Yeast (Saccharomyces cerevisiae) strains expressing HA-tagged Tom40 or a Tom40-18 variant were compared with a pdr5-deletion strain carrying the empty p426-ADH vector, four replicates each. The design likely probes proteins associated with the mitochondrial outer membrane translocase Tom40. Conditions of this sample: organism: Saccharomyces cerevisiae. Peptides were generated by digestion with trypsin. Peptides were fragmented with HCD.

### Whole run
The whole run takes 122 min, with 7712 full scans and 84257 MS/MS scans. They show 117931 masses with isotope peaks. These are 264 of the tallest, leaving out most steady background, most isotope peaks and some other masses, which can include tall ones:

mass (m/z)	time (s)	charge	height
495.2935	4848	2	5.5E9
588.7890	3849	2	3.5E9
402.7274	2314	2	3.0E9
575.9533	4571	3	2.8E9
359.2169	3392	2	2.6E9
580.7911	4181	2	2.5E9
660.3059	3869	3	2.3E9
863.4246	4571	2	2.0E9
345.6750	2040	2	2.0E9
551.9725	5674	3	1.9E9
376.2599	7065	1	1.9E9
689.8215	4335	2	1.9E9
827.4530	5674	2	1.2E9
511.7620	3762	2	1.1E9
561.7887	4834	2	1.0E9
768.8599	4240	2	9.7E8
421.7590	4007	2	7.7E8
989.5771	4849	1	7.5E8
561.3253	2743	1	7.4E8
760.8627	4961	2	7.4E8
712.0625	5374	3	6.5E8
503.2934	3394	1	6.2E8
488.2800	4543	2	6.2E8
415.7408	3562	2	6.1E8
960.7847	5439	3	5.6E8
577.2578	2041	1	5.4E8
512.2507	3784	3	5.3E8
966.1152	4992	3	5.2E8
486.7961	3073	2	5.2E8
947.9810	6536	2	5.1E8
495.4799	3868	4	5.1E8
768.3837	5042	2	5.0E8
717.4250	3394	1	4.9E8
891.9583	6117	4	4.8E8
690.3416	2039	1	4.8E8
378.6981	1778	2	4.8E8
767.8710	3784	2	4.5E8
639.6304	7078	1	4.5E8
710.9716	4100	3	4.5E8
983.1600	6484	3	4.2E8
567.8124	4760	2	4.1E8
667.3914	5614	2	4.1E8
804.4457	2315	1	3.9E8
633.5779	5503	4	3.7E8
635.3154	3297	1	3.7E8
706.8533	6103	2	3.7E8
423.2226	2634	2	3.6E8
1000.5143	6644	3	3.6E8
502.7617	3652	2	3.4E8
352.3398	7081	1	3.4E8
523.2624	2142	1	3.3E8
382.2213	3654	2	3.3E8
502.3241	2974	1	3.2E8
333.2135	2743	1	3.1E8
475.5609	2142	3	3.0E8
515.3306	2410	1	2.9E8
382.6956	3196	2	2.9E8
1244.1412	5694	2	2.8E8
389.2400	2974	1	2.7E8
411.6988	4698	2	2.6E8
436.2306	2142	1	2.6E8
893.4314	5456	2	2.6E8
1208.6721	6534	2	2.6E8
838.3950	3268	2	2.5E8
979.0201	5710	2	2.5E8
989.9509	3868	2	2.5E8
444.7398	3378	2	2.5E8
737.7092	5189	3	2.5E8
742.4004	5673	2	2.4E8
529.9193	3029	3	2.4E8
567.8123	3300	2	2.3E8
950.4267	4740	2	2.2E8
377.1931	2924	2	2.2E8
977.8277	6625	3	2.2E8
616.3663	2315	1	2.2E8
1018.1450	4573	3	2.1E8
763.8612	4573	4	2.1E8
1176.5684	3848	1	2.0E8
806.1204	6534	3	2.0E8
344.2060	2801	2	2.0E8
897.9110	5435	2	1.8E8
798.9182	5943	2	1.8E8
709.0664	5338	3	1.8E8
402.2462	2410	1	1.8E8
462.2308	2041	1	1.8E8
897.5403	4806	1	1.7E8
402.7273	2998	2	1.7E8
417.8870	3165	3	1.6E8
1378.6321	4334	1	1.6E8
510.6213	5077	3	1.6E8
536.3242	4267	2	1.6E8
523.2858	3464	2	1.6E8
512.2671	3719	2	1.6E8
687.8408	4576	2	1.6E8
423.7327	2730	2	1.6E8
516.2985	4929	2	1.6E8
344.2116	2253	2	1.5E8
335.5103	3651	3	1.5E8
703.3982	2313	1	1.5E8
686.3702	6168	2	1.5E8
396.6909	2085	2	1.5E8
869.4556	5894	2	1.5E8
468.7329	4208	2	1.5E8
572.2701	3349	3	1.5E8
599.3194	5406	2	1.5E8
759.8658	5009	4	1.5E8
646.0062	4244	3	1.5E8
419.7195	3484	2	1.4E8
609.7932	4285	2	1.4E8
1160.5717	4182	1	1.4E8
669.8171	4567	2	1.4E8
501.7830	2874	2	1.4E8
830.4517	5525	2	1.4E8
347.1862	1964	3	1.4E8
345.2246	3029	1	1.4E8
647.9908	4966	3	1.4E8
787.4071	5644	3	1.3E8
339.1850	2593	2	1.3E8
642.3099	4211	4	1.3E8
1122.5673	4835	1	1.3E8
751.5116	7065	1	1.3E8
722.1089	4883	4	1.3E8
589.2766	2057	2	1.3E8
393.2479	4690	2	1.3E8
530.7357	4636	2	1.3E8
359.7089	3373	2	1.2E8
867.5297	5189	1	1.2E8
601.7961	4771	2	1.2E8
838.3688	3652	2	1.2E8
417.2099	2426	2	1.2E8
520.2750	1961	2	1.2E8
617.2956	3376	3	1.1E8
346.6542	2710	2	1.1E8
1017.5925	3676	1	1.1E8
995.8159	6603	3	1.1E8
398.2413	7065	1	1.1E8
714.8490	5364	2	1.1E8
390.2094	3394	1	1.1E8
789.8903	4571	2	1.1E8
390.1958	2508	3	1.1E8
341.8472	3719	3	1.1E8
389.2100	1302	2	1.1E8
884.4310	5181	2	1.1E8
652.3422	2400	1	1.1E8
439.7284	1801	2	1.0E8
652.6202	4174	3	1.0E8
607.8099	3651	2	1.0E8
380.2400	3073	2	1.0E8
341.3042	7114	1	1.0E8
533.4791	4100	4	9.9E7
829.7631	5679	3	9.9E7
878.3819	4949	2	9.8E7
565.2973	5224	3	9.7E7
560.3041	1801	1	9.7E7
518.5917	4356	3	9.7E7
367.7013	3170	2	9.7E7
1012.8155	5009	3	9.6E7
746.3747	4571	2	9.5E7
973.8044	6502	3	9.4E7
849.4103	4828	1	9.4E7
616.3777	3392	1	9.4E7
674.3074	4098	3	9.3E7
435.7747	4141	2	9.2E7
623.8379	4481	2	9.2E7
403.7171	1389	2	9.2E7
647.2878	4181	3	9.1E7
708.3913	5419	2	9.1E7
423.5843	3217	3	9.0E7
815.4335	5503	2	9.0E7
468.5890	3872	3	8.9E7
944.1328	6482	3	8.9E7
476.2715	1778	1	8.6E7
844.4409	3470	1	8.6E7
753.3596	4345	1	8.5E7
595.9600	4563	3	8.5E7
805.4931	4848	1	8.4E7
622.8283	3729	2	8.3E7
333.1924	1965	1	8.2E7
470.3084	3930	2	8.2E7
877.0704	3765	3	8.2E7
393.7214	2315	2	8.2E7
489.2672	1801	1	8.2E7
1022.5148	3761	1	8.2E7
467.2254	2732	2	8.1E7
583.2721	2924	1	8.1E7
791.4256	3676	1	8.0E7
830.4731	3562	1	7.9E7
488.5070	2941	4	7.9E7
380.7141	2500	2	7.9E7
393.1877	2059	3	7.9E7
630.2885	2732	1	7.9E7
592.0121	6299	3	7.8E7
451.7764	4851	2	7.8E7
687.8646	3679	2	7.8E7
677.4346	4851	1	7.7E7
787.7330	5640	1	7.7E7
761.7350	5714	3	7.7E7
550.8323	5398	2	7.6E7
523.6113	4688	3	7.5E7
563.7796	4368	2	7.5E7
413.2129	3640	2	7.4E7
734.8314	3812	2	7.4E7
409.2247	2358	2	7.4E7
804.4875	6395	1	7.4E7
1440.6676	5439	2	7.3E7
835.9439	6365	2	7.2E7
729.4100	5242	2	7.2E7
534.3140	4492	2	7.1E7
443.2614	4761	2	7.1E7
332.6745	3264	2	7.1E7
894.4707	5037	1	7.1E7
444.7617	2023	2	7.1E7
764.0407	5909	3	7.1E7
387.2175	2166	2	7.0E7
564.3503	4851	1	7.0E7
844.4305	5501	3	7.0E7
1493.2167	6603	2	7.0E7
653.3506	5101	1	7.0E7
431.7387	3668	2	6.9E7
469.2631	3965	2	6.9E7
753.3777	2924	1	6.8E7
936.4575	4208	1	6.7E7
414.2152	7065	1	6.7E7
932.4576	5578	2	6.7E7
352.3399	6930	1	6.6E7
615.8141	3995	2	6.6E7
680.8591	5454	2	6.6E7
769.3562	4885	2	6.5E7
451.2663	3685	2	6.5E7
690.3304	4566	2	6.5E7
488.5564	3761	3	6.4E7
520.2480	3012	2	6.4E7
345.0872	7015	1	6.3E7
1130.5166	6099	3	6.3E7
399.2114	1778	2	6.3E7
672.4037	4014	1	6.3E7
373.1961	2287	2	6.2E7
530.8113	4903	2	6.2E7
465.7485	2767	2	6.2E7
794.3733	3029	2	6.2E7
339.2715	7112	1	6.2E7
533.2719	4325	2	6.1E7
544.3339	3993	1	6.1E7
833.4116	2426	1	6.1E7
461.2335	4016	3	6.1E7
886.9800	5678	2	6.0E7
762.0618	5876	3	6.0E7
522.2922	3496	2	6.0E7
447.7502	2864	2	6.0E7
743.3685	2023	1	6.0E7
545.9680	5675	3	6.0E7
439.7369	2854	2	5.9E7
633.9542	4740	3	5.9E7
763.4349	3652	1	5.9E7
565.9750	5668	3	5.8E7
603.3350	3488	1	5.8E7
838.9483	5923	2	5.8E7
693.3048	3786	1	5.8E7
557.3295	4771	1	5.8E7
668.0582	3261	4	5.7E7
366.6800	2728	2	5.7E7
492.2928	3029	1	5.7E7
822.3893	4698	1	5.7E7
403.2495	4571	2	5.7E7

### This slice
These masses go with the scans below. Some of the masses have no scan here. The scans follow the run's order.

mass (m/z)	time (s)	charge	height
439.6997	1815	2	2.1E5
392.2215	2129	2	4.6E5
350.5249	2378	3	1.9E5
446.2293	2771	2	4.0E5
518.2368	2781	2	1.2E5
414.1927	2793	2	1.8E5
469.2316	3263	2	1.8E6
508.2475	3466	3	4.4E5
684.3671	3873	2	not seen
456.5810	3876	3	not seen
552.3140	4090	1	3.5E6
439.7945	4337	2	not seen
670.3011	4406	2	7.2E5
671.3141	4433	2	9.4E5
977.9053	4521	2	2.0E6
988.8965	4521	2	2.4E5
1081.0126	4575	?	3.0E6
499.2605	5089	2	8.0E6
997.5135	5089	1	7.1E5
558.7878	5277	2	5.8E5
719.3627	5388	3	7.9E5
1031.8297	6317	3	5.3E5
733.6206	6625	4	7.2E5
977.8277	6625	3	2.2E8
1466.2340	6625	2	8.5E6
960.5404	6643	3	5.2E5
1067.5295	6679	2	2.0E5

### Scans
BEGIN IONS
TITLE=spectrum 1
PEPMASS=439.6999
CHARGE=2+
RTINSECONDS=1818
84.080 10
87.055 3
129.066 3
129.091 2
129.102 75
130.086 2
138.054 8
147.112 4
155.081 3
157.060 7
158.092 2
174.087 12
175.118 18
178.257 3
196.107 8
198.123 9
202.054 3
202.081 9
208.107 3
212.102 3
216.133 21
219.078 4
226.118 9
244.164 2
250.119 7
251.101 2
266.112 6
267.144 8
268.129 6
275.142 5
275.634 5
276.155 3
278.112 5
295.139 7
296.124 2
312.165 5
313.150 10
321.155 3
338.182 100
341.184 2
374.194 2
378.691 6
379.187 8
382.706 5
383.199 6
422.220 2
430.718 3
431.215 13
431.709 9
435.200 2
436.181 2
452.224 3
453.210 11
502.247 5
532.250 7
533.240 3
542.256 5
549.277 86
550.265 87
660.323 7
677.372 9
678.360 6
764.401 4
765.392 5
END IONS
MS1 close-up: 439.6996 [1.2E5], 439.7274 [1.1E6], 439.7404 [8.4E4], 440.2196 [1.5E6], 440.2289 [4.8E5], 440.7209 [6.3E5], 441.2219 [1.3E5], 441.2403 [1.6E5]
Ranked matches:
- AM(ox)ASPEEK	90%
Fragment ions:
* 147.112 = y1
* 276.155 = y2
* 502.247 = y4
* 295.139 = y5++
* 660.323 = y6
* 219.078 = b2
* 129.102 = y1-H2O
* 130.086 = y1-NH3
* 155.081 = b2-CH4SO
* 226.118 = b3-CH4SO
* 313.150 = b4-CH4SO
* 84.080 = immonium K-NH3
Likely interfering peptide: NSKPNYR, charge 2, m/z 439.73; its peaks: y1 175.118, b2 202.081, y2 338.182, y3 452.224, y4 549.277, y5 677.372, y6 764.401

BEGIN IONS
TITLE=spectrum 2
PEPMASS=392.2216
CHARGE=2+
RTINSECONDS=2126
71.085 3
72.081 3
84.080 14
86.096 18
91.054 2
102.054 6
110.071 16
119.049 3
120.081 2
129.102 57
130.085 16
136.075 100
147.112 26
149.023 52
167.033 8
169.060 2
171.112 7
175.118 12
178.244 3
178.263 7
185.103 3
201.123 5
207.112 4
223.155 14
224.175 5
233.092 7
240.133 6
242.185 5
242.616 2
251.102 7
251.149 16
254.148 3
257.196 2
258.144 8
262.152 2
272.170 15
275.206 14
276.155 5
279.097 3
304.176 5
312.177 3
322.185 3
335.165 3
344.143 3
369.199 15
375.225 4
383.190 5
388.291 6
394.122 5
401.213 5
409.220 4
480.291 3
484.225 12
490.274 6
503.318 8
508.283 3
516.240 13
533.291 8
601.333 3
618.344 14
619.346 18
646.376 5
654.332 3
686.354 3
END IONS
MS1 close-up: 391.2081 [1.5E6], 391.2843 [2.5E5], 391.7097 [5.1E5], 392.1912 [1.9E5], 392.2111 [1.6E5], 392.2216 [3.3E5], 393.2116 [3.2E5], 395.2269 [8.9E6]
Ranked matches:
- HLASVEK	99%
Fragment ions:
* 147.112 = y1
* 276.155 = y2
* 375.225 = y3
* 533.291 = y5
* 646.376 = y6
* 251.149 = b2
* 322.185 = b3
* 409.220 = b4
* 508.283 = b5
* 129.102 = y1-H2O
* 130.085 = y1-NH3
* 258.144 = y2-H2O
* 304.176 = b3-H2O
* 490.274 = b5-H2O
* 223.155 = a2
* 480.291 = a5
* 72.081 = immonium V
* 84.080 = immonium K-NH3
* 86.096 = immonium L/I
* 102.054 = immonium E
* 110.071 = immonium H

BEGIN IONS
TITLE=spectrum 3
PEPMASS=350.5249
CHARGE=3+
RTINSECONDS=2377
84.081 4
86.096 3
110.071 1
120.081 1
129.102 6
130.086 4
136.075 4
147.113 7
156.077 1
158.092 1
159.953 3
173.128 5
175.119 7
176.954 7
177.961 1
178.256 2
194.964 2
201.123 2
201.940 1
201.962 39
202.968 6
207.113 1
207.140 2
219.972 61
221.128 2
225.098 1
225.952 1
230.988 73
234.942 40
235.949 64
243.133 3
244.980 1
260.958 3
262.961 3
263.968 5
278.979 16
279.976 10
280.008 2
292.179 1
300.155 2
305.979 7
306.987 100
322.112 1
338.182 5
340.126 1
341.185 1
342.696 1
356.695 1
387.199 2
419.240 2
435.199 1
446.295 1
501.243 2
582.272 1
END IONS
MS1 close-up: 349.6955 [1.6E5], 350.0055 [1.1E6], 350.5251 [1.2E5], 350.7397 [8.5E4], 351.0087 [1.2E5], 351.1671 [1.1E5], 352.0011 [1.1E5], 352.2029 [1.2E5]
Ranked matches:
- RRGDNLYR	90%
Fragment ions:
* 175.119 = y1
* 338.182 = y2
* 243.133 = b4++
* 300.155 = b5++
* 356.695 = b6++
* 158.092 = y1-NH3
* 582.272 = b5-NH3
* 86.096 = immonium L/I
* 136.075 = immonium Y

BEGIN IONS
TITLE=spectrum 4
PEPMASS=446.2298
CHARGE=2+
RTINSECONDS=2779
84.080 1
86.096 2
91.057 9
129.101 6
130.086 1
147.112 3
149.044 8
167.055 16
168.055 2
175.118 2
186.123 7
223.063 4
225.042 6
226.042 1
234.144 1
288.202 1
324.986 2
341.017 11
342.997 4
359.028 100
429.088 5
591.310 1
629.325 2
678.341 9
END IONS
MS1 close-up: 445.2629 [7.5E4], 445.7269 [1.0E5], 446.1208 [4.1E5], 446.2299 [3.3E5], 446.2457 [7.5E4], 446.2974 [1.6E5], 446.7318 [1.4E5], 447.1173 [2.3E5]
Ranked matches:
- NVSSSEIR	90%
Fragment ions:
* 175.118 = y1
* 288.202 = y2
* 591.310 = y5
* 678.341 = y6
* 186.123 = a2
* 86.096 = immonium L/I

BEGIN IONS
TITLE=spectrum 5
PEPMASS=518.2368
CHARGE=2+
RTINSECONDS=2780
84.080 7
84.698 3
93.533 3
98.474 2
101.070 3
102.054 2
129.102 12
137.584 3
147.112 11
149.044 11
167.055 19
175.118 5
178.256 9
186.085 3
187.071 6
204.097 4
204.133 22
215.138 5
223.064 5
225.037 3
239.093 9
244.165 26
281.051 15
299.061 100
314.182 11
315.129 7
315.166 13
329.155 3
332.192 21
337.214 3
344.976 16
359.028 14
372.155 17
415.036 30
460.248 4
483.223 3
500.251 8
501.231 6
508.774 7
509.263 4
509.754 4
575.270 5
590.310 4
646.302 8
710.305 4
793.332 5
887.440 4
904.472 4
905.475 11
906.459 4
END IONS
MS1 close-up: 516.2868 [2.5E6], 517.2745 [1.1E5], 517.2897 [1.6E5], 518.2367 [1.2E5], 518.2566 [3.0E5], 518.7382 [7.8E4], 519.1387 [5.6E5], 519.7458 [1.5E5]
Ranked matches:
- ELM(ox)ADTDPK	99%
Fragment ions:
* 147.112 = y1
* 244.165 = y2
* 460.248 = y4
* 575.270 = y5
* 646.302 = y6
* 793.332 = y7
* 129.102 = y1-H2O
* 372.155 = b3-H2O
* 102.054 = a1
* 215.138 = a2
* 84.080 = immonium K-NH3

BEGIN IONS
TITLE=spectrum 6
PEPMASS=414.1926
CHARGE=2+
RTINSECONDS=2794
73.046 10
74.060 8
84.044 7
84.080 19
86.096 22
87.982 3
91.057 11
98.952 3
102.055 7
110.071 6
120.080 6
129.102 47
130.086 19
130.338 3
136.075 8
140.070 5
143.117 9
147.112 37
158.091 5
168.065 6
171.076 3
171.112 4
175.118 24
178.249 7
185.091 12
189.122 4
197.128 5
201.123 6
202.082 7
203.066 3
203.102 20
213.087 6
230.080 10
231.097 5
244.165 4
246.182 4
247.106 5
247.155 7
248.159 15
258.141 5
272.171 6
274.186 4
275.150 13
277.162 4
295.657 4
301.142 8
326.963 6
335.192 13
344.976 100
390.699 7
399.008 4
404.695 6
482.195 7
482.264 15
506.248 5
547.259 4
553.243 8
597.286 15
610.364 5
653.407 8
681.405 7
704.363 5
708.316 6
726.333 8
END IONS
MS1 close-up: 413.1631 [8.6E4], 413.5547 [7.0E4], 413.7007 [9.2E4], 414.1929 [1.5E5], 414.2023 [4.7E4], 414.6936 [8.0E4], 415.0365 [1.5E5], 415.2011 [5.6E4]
Ranked matches:
- TEDFSTK	99%
Fragment ions:
* 147.112 = y1
* 248.159 = y2
* 335.192 = y3
* 482.264 = y4
* 597.286 = y5
* 726.333 = y6
* 231.097 = b2
* 129.102 = y1-H2O
* 130.086 = y1-NH3
* 708.316 = y6-H2O
* 213.087 = b2-H2O
* 74.060 = a1
* 203.102 = a2
* 84.044 = immonium E-H2O
* 84.080 = immonium K-NH3
* 102.055 = immonium E
* 120.080 = immonium F

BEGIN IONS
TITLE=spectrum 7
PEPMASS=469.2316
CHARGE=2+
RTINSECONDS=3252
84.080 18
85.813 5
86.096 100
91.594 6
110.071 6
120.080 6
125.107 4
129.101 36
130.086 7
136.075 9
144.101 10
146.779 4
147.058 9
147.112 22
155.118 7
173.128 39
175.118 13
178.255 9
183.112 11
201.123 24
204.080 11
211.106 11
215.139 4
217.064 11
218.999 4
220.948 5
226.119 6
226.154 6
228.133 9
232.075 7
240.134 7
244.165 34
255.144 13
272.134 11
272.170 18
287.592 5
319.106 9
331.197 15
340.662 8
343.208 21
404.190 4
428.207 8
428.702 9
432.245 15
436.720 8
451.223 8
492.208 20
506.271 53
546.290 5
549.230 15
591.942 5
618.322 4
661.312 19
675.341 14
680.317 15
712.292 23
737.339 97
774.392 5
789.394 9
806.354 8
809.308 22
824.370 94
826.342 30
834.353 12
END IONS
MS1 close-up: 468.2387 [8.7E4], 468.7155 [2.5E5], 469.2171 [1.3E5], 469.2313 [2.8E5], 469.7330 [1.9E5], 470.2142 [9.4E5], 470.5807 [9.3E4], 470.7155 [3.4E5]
Ranked matches:
- LSGC[+71.0371]YAPR	90%
Fragment ions:
* 175.118 = y1
* 272.170 = y2
* 343.208 = y3
* 506.271 = y4
* 680.317 = y5
* 340.662 = y5++
* 737.339 = y6
* 824.370 = y7
* 201.123 = b2
* 255.144 = y2-NH3
* 806.354 = y7-H2O
* 183.112 = b2-H2O
* 240.134 = b3-H2O
* 173.128 = a2
* 204.080 = internal GC[+71.0371]-CO
* 232.075 = internal GC[+71.0371]
* 319.106 = internal SGC[+71.0371]
* 86.096 = immonium L/I
* 136.075 = immonium Y

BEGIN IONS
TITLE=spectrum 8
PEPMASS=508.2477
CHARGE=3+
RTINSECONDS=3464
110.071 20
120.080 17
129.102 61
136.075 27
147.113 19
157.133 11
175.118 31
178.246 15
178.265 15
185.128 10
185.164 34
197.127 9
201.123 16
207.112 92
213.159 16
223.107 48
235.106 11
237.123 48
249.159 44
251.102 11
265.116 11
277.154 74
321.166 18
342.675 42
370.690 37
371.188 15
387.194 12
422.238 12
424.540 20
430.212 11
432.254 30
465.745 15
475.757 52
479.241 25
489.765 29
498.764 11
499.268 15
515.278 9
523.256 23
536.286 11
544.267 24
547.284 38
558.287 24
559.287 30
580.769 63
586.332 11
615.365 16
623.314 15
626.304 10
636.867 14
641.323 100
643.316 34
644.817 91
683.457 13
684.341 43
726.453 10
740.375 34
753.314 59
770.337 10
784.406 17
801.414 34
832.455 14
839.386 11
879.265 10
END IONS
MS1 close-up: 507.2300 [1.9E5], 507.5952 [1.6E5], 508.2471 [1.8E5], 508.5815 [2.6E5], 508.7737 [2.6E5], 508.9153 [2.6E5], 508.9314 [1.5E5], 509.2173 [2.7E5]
Ranked matches:
- SFKDDFVHDKER	99%
Fragment ions:
* 175.118 = y1
* 432.254 = y3
* 547.284 = y4
* 684.341 = y5
* 342.675 = y5++
* 465.745 = y7++
* 523.256 = y8++
* 580.769 = y9++
* 644.817 = y10++
* 430.212 = y10+++
* 235.106 = b2
* 839.386 = b7
* 207.112 = a2
* 110.071 = immonium H
* 120.080 = immonium F

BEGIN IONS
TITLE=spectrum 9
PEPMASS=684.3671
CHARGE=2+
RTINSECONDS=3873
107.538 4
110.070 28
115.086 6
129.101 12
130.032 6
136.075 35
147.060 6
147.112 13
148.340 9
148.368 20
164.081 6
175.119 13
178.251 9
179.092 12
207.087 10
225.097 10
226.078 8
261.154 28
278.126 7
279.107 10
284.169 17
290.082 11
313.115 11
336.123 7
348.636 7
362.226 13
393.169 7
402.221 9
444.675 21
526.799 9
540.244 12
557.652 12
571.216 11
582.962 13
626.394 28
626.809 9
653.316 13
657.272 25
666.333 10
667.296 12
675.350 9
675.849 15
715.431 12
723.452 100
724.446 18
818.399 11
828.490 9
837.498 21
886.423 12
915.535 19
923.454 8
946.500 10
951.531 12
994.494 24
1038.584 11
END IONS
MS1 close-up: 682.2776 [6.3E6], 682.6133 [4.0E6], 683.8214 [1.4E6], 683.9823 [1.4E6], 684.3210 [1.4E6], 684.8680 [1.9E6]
Ranked matches:
- SLDHSIAQAAINK	99%
Fragment ions:
* 147.112 = y1
* 261.154 = y2
* 828.490 = y8
* 915.535 = y9
* 526.799 = y10++
* 540.244 = b5
* 653.316 = b6
* 923.454 = b9
* 994.494 = b10
* 129.101 = y1-H2O
* 675.350 = precursor-H2O++
* 675.849 = precursor-NH3++
* 110.070 = immonium H

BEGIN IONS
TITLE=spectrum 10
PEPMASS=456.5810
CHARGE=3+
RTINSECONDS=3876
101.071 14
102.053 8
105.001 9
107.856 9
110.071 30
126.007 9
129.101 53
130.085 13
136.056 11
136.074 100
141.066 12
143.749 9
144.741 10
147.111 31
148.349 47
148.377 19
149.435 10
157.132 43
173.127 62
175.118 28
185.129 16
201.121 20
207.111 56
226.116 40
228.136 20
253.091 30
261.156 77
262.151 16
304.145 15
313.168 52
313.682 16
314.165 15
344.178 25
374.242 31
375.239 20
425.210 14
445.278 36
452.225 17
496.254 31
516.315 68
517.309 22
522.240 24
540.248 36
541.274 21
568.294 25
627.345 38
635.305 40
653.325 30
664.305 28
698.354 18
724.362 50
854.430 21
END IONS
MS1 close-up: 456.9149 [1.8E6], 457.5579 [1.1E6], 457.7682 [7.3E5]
The same neutral mass as scan 9, in a different charge state and at about the same time. Shared peaks include scan 9's b5, b6, y1 and y2.
Ranked matches:
- SLDHSIAQAAINK	99%
Fragment ions:
* 147.111 = y1
* 261.156 = y2
* 374.242 = y3
* 445.278 = y4
* 516.315 = y5
* 201.121 = b2
* 540.248 = b5
* 653.325 = b6
* 724.362 = b7
* 129.101 = y1-H2O
* 130.085 = y1-NH3
* 627.345 = y6-NH3
* 522.240 = b5-H2O
* 635.305 = b6-H2O
* 173.127 = a2
* 101.071 = immonium Q
* 110.071 = immonium H

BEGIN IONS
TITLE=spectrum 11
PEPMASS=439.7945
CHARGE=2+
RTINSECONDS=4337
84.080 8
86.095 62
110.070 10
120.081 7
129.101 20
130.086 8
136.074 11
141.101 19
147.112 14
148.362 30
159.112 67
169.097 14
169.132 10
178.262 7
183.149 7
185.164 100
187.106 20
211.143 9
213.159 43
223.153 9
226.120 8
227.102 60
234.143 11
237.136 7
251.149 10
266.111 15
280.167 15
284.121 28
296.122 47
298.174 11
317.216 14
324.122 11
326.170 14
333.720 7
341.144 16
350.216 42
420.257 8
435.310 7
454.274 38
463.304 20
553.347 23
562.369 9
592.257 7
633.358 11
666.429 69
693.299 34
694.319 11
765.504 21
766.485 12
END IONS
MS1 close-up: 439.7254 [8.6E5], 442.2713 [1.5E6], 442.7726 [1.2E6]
Ranked matches:
- IVLVHLGK	99%
Fragment ions:
* 147.112 = y1
* 317.216 = y3
* 454.274 = y4
* 553.347 = y5
* 666.429 = y6
* 333.720 = y6++
* 765.504 = y7
* 213.159 = b2
* 562.369 = b5
* 129.101 = y1-H2O
* 130.086 = y1-NH3
* 187.106 = y2-NH3
* 185.164 = a2
* 223.153 = internal HL-CO
* 237.136 = internal VH
* 251.149 = internal HL
* 350.216 = internal LVH
* 463.304 = internal LVHL
* 84.080 = immonium K-NH3
* 86.095 = immonium L/I
* 110.070 = immonium H

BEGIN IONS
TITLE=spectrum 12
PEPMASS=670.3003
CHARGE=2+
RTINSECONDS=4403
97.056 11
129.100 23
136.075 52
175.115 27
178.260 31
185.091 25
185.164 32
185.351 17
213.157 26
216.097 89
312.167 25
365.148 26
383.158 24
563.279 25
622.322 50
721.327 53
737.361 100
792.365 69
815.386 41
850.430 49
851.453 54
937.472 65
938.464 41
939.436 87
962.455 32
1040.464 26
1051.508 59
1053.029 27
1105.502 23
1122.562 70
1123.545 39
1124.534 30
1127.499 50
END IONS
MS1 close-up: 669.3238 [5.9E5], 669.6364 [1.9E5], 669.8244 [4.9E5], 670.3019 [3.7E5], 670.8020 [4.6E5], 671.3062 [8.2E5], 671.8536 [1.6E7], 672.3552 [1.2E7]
Ranked matches:
- DPSTFASGC[+71.0371]LDR	90%
Fragment ions:
* 721.327 = y6
* 792.365 = y7
* 939.436 = y8
* 1040.464 = y9
* 1127.499 = y10
* 383.158 = b4-H2O
* 185.091 = a2
* 216.097 = internal ASG

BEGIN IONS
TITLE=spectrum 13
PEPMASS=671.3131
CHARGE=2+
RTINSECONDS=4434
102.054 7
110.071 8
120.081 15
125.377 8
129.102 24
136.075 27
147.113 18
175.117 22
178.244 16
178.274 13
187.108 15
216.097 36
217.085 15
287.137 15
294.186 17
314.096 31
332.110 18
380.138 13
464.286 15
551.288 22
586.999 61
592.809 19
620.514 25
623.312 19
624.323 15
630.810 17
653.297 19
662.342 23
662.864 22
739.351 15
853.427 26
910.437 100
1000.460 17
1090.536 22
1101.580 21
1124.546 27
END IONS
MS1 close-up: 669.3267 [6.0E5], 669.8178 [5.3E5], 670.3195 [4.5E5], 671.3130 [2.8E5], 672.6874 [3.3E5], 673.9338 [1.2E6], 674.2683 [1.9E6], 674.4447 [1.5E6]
Ranked matches:
- ESDVGTNC[+71.0371]GLFK picked at isotope +1	90%
Fragment ions:
* 147.113 = y1
* 294.186 = y2
* 464.286 = y4
* 853.427 = y7
* 910.437 = y8
* 1124.546 = y10
* 217.085 = b2
* 332.110 = b3
* 129.102 = y1-H2O
* 314.096 = b3-H2O
* 102.054 = a1
* 120.081 = immonium F

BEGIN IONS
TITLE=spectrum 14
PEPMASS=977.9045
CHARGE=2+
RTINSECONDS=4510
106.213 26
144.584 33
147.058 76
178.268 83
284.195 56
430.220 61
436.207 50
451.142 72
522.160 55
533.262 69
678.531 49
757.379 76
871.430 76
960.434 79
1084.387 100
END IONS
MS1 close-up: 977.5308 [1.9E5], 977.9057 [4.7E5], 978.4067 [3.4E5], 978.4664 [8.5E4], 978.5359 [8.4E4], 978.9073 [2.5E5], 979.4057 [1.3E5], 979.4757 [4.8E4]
Ranked matches:
- VIAC[+71.0371]AIDNPEAC[+71.0371]EM[+15.9949]C[+71.0371]SG	60%
Fragment ions:
* 1084.387 = y9
* 284.195 = b3
* 757.379 = b7
* 871.430 = b8

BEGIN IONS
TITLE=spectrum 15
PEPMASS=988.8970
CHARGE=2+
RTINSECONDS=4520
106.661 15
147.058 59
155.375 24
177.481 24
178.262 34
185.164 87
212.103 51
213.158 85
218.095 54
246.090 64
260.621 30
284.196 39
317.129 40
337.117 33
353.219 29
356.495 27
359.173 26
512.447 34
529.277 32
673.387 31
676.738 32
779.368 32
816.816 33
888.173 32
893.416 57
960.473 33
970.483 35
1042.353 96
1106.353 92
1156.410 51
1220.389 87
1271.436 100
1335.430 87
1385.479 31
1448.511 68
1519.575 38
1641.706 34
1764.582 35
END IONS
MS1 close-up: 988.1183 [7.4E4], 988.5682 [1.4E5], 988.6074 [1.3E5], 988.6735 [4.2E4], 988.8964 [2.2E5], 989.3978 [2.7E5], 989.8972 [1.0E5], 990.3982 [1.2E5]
Ranked matches:
- VIAC(pam)AIDNPEAC(pam)EM(ox)C(pam)SG with a sodium ion in place of a proton (+21.982 Da); the site is not settled	40%
Fragment ions:
* 337.117 = y3
* 1106.353 = y9
* 1220.389 = y10
* 1335.430 = y11
* 1448.511 = y12
* 213.158 = b2
* 284.196 = b3
* 529.277 = b5
* 1042.353 = y9-CH4SO
* 185.164 = a2
* 317.129 = internal AC[+71.0371]A
* 359.173 = internal IAC[+71.0371]

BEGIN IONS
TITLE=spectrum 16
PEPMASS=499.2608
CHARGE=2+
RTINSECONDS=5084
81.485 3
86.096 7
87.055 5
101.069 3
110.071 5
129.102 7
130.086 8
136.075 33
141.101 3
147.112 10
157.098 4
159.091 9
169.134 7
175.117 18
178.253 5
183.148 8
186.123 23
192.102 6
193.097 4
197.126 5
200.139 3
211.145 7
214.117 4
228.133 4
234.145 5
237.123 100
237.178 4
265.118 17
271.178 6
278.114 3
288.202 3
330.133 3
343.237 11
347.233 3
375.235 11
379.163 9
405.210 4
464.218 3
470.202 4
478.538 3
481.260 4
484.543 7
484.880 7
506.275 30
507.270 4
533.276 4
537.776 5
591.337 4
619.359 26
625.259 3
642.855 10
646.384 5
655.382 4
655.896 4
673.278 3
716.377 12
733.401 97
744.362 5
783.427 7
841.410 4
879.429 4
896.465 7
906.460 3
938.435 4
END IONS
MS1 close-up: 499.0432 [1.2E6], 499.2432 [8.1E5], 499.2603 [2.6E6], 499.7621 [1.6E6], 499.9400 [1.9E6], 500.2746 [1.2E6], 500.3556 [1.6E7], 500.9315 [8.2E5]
Ranked matches:
- TYNLMSLR	99%
Fragment ions:
* 175.117 = y1
* 288.202 = y2
* 375.235 = y3
* 506.275 = y4
* 619.359 = y5
* 733.401 = y6
* 896.465 = y7
* 265.118 = b2
* 379.163 = b3
* 271.178 = y2-NH3
* 716.377 = y6-NH3
* 237.123 = a2
* 200.139 = internal NL-CO
* 228.133 = internal NL
* 278.114 = internal YN
* 86.096 = immonium L/I
* 87.055 = immonium N
* 136.075 = immonium Y

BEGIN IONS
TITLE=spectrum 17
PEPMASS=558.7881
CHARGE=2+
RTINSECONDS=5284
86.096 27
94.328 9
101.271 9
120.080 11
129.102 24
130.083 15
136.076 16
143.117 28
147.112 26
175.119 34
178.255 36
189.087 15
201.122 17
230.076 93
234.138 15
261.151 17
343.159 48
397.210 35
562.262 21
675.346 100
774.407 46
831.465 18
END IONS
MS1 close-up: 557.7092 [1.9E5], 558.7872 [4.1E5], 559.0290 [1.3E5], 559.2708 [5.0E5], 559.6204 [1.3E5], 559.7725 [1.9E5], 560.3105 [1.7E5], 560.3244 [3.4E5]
Ranked matches:
- DNLVIDWNK	99%
Fragment ions:
* 147.112 = y1
* 261.151 = y2
* 562.262 = y4
* 675.346 = y5
* 774.407 = y6
* 230.076 = b2
* 343.159 = b3
* 129.102 = y1-H2O
* 130.083 = y1-NH3
* 86.096 = immonium L/I

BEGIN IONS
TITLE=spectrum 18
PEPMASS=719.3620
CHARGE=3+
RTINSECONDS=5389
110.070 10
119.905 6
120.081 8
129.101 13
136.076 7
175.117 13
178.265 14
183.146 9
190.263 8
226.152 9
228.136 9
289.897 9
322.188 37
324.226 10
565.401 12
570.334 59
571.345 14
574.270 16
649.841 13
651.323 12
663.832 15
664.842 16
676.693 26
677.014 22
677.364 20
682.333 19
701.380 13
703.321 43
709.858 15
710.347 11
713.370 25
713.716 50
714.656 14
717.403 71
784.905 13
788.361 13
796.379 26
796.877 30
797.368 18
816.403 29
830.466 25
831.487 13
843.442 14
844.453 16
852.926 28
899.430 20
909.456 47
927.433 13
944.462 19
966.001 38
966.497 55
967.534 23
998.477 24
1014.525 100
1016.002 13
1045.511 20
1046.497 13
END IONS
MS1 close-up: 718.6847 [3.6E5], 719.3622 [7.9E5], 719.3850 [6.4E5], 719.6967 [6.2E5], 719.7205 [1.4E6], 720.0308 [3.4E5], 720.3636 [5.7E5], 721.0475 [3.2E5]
Ranked matches:
- INNENKDAVLTQIEHDFR	99%
Fragment ions:
* 175.117 = y1
* 322.188 = y2
* 574.270 = y4
* 703.321 = y5
* 816.403 = y6
* 944.462 = y7
* 1045.511 = y8
* 664.842 = y11++
* 843.442 = y14++
* 228.136 = b2
* 713.370 = b6
* 899.430 = b8
* 998.477 = b9
* 927.433 = y7-NH3
* 110.070 = immonium H
* 120.081 = immonium F

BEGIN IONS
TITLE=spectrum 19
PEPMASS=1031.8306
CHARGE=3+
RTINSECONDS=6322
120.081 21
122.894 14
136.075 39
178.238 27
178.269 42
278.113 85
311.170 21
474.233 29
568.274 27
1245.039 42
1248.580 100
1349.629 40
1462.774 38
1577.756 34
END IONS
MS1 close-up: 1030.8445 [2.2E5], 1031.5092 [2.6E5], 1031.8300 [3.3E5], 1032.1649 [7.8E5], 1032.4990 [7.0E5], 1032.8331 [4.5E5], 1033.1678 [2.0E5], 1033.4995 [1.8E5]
Ranked matches:
- YNLTISTSFDNFLDLTPSEEKESLC[+71.0371]R	60%
Fragment ions:
* 1248.580 = y10
* 1349.629 = y11
* 1577.756 = y13
* 278.113 = b2
* 474.233 = b4-H2O
* 120.081 = immonium F
* 136.075 = immonium Y

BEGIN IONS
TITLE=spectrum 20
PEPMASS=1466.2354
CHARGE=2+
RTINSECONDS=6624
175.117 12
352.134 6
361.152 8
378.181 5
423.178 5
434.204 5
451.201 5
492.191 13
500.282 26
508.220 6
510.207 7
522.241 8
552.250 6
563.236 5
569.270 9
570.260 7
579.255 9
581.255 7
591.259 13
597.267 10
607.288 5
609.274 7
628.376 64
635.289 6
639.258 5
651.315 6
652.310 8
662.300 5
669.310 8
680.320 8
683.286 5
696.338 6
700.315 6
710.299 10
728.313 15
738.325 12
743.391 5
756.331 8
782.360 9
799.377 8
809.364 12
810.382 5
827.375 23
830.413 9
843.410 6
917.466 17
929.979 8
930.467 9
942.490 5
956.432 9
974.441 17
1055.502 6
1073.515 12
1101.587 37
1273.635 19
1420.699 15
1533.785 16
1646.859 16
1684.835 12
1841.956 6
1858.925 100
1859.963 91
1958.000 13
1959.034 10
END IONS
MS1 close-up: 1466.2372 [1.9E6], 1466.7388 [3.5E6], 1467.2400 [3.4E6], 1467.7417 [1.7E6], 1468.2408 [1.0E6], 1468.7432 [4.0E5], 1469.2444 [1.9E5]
Ranked matches:
- FASAGYMVFVPDILFGDAISSDKPIDR	99%
Fragment ions:
* 175.117 = y1
* 500.282 = y4
* 628.376 = y5
* 743.391 = y6
* 917.466 = y8
* 1101.587 = y10
* 1273.635 = y12
* 1420.699 = y13
* 1533.785 = y14
* 1646.859 = y15
* 1858.925 = y17
* 929.979 = y17++
* 1958.000 = y18
* 434.204 = b5
* 597.267 = b6
* 728.313 = b7
* 827.375 = b8
* 974.441 = b9
* 1073.515 = b10
* 579.255 = b6-H2O
* 710.299 = b7-H2O
* 809.364 = b8-H2O
* 956.432 = b9-H2O
* 1055.502 = b10-H2O
* 569.270 = a6
* 700.315 = a7
* 799.377 = a8
* 352.134 = internal GYM
* 378.181 = internal MVF
* 451.201 = internal GYMV

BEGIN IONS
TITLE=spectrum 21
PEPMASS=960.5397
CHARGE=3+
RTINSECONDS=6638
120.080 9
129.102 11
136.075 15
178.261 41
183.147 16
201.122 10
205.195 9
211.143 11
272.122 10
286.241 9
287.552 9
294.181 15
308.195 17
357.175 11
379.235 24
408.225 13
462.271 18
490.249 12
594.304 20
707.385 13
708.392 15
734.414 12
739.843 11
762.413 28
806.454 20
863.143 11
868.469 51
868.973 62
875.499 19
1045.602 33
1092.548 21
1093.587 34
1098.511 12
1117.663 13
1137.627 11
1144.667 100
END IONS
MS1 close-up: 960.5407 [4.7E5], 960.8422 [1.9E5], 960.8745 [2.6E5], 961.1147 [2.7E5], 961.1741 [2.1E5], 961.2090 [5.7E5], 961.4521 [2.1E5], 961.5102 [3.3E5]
Ranked matches:
- PLLETAHILGVPPLATYSSLVLWNFK	90%
Fragment ions:
* 294.181 = y2
* 408.225 = y3
* 594.304 = y4
* 707.385 = y5
* 806.454 = y6
* 1093.587 = y9
* 868.469 = y15++
* 211.143 = b2
* 762.413 = b7
* 875.499 = b8
* 1045.602 = b10
* 1144.667 = b11
* 129.102 = y1-H2O
* 183.147 = a2
* 734.414 = a7
* 201.122 = internal SL
* 308.195 = internal PPL
* 379.235 = internal PPLA
* 120.080 = immonium F
* 136.075 = immonium Y
* 868.973 = y15++ isotope

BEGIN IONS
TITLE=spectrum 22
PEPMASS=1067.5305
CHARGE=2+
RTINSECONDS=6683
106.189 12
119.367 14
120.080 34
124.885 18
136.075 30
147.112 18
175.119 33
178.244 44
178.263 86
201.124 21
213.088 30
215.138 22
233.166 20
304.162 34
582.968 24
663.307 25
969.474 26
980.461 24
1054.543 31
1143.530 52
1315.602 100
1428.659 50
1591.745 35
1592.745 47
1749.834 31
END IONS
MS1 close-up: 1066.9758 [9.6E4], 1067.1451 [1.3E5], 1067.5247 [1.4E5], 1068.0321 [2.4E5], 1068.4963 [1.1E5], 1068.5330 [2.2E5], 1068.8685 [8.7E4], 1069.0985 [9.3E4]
Ranked matches:
- LGITGTYLGDYFGILMDER	90%
Fragment ions:
* 175.119 = y1
* 304.162 = y2
* 663.307 = y5
* 1143.530 = y9
* 1315.602 = y11
* 1428.659 = y12
* 1591.745 = y13
* 1749.834 = y15
* 215.138 = internal IT
* 120.080 = immonium F
* 136.075 = immonium Y
* 1592.745 = y13 isotope

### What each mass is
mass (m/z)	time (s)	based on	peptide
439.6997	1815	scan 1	AM(ox)ASPEEK
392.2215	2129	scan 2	HLASVEK
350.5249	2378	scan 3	RRGDNLYR
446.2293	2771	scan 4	NVSSSEIR
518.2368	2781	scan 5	ELM(ox)ADTDPK
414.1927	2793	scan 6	TEDFSTK
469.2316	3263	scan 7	LSGC[+71.0371]YAPR
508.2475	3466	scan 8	SFKDDFVHDKER
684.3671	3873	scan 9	SLDHSIAQAAINK
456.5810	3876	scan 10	SLDHSIAQAAINK
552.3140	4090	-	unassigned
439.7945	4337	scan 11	IVLVHLGK
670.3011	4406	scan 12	DPSTFASGC[+71.0371]LDR
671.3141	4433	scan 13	ESDVGTNC[+71.0371]GLFK picked at isotope +1
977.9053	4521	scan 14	VIAC[+71.0371]AIDNPEAC[+71.0371]EM[+15.9949]C[+71.0371]SG (uncertain)
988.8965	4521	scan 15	VIAC(pam)AIDNPEAC(pam)EM(ox)C(pam)SG with a sodium ion in place of a proton (+21.982 Da) (unlocalised) (only a guess)
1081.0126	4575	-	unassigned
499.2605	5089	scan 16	TYNLMSLR
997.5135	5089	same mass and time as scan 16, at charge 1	TYNLMSLR
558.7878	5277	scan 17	DNLVIDWNK
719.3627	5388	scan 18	INNENKDAVLTQIEHDFR
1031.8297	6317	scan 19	YNLTISTSFDNFLDLTPSEEKESLC[+71.0371]R (uncertain)
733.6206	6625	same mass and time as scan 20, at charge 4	FASAGYMVFVPDILFGDAISSDKPIDR
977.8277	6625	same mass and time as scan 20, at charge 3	FASAGYMVFVPDILFGDAISSDKPIDR
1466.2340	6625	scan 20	FASAGYMVFVPDILFGDAISSDKPIDR
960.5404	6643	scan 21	PLLETAHILGVPPLATYSSLVLWNFK
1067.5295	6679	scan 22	LGITGTYLGDYFGILMDER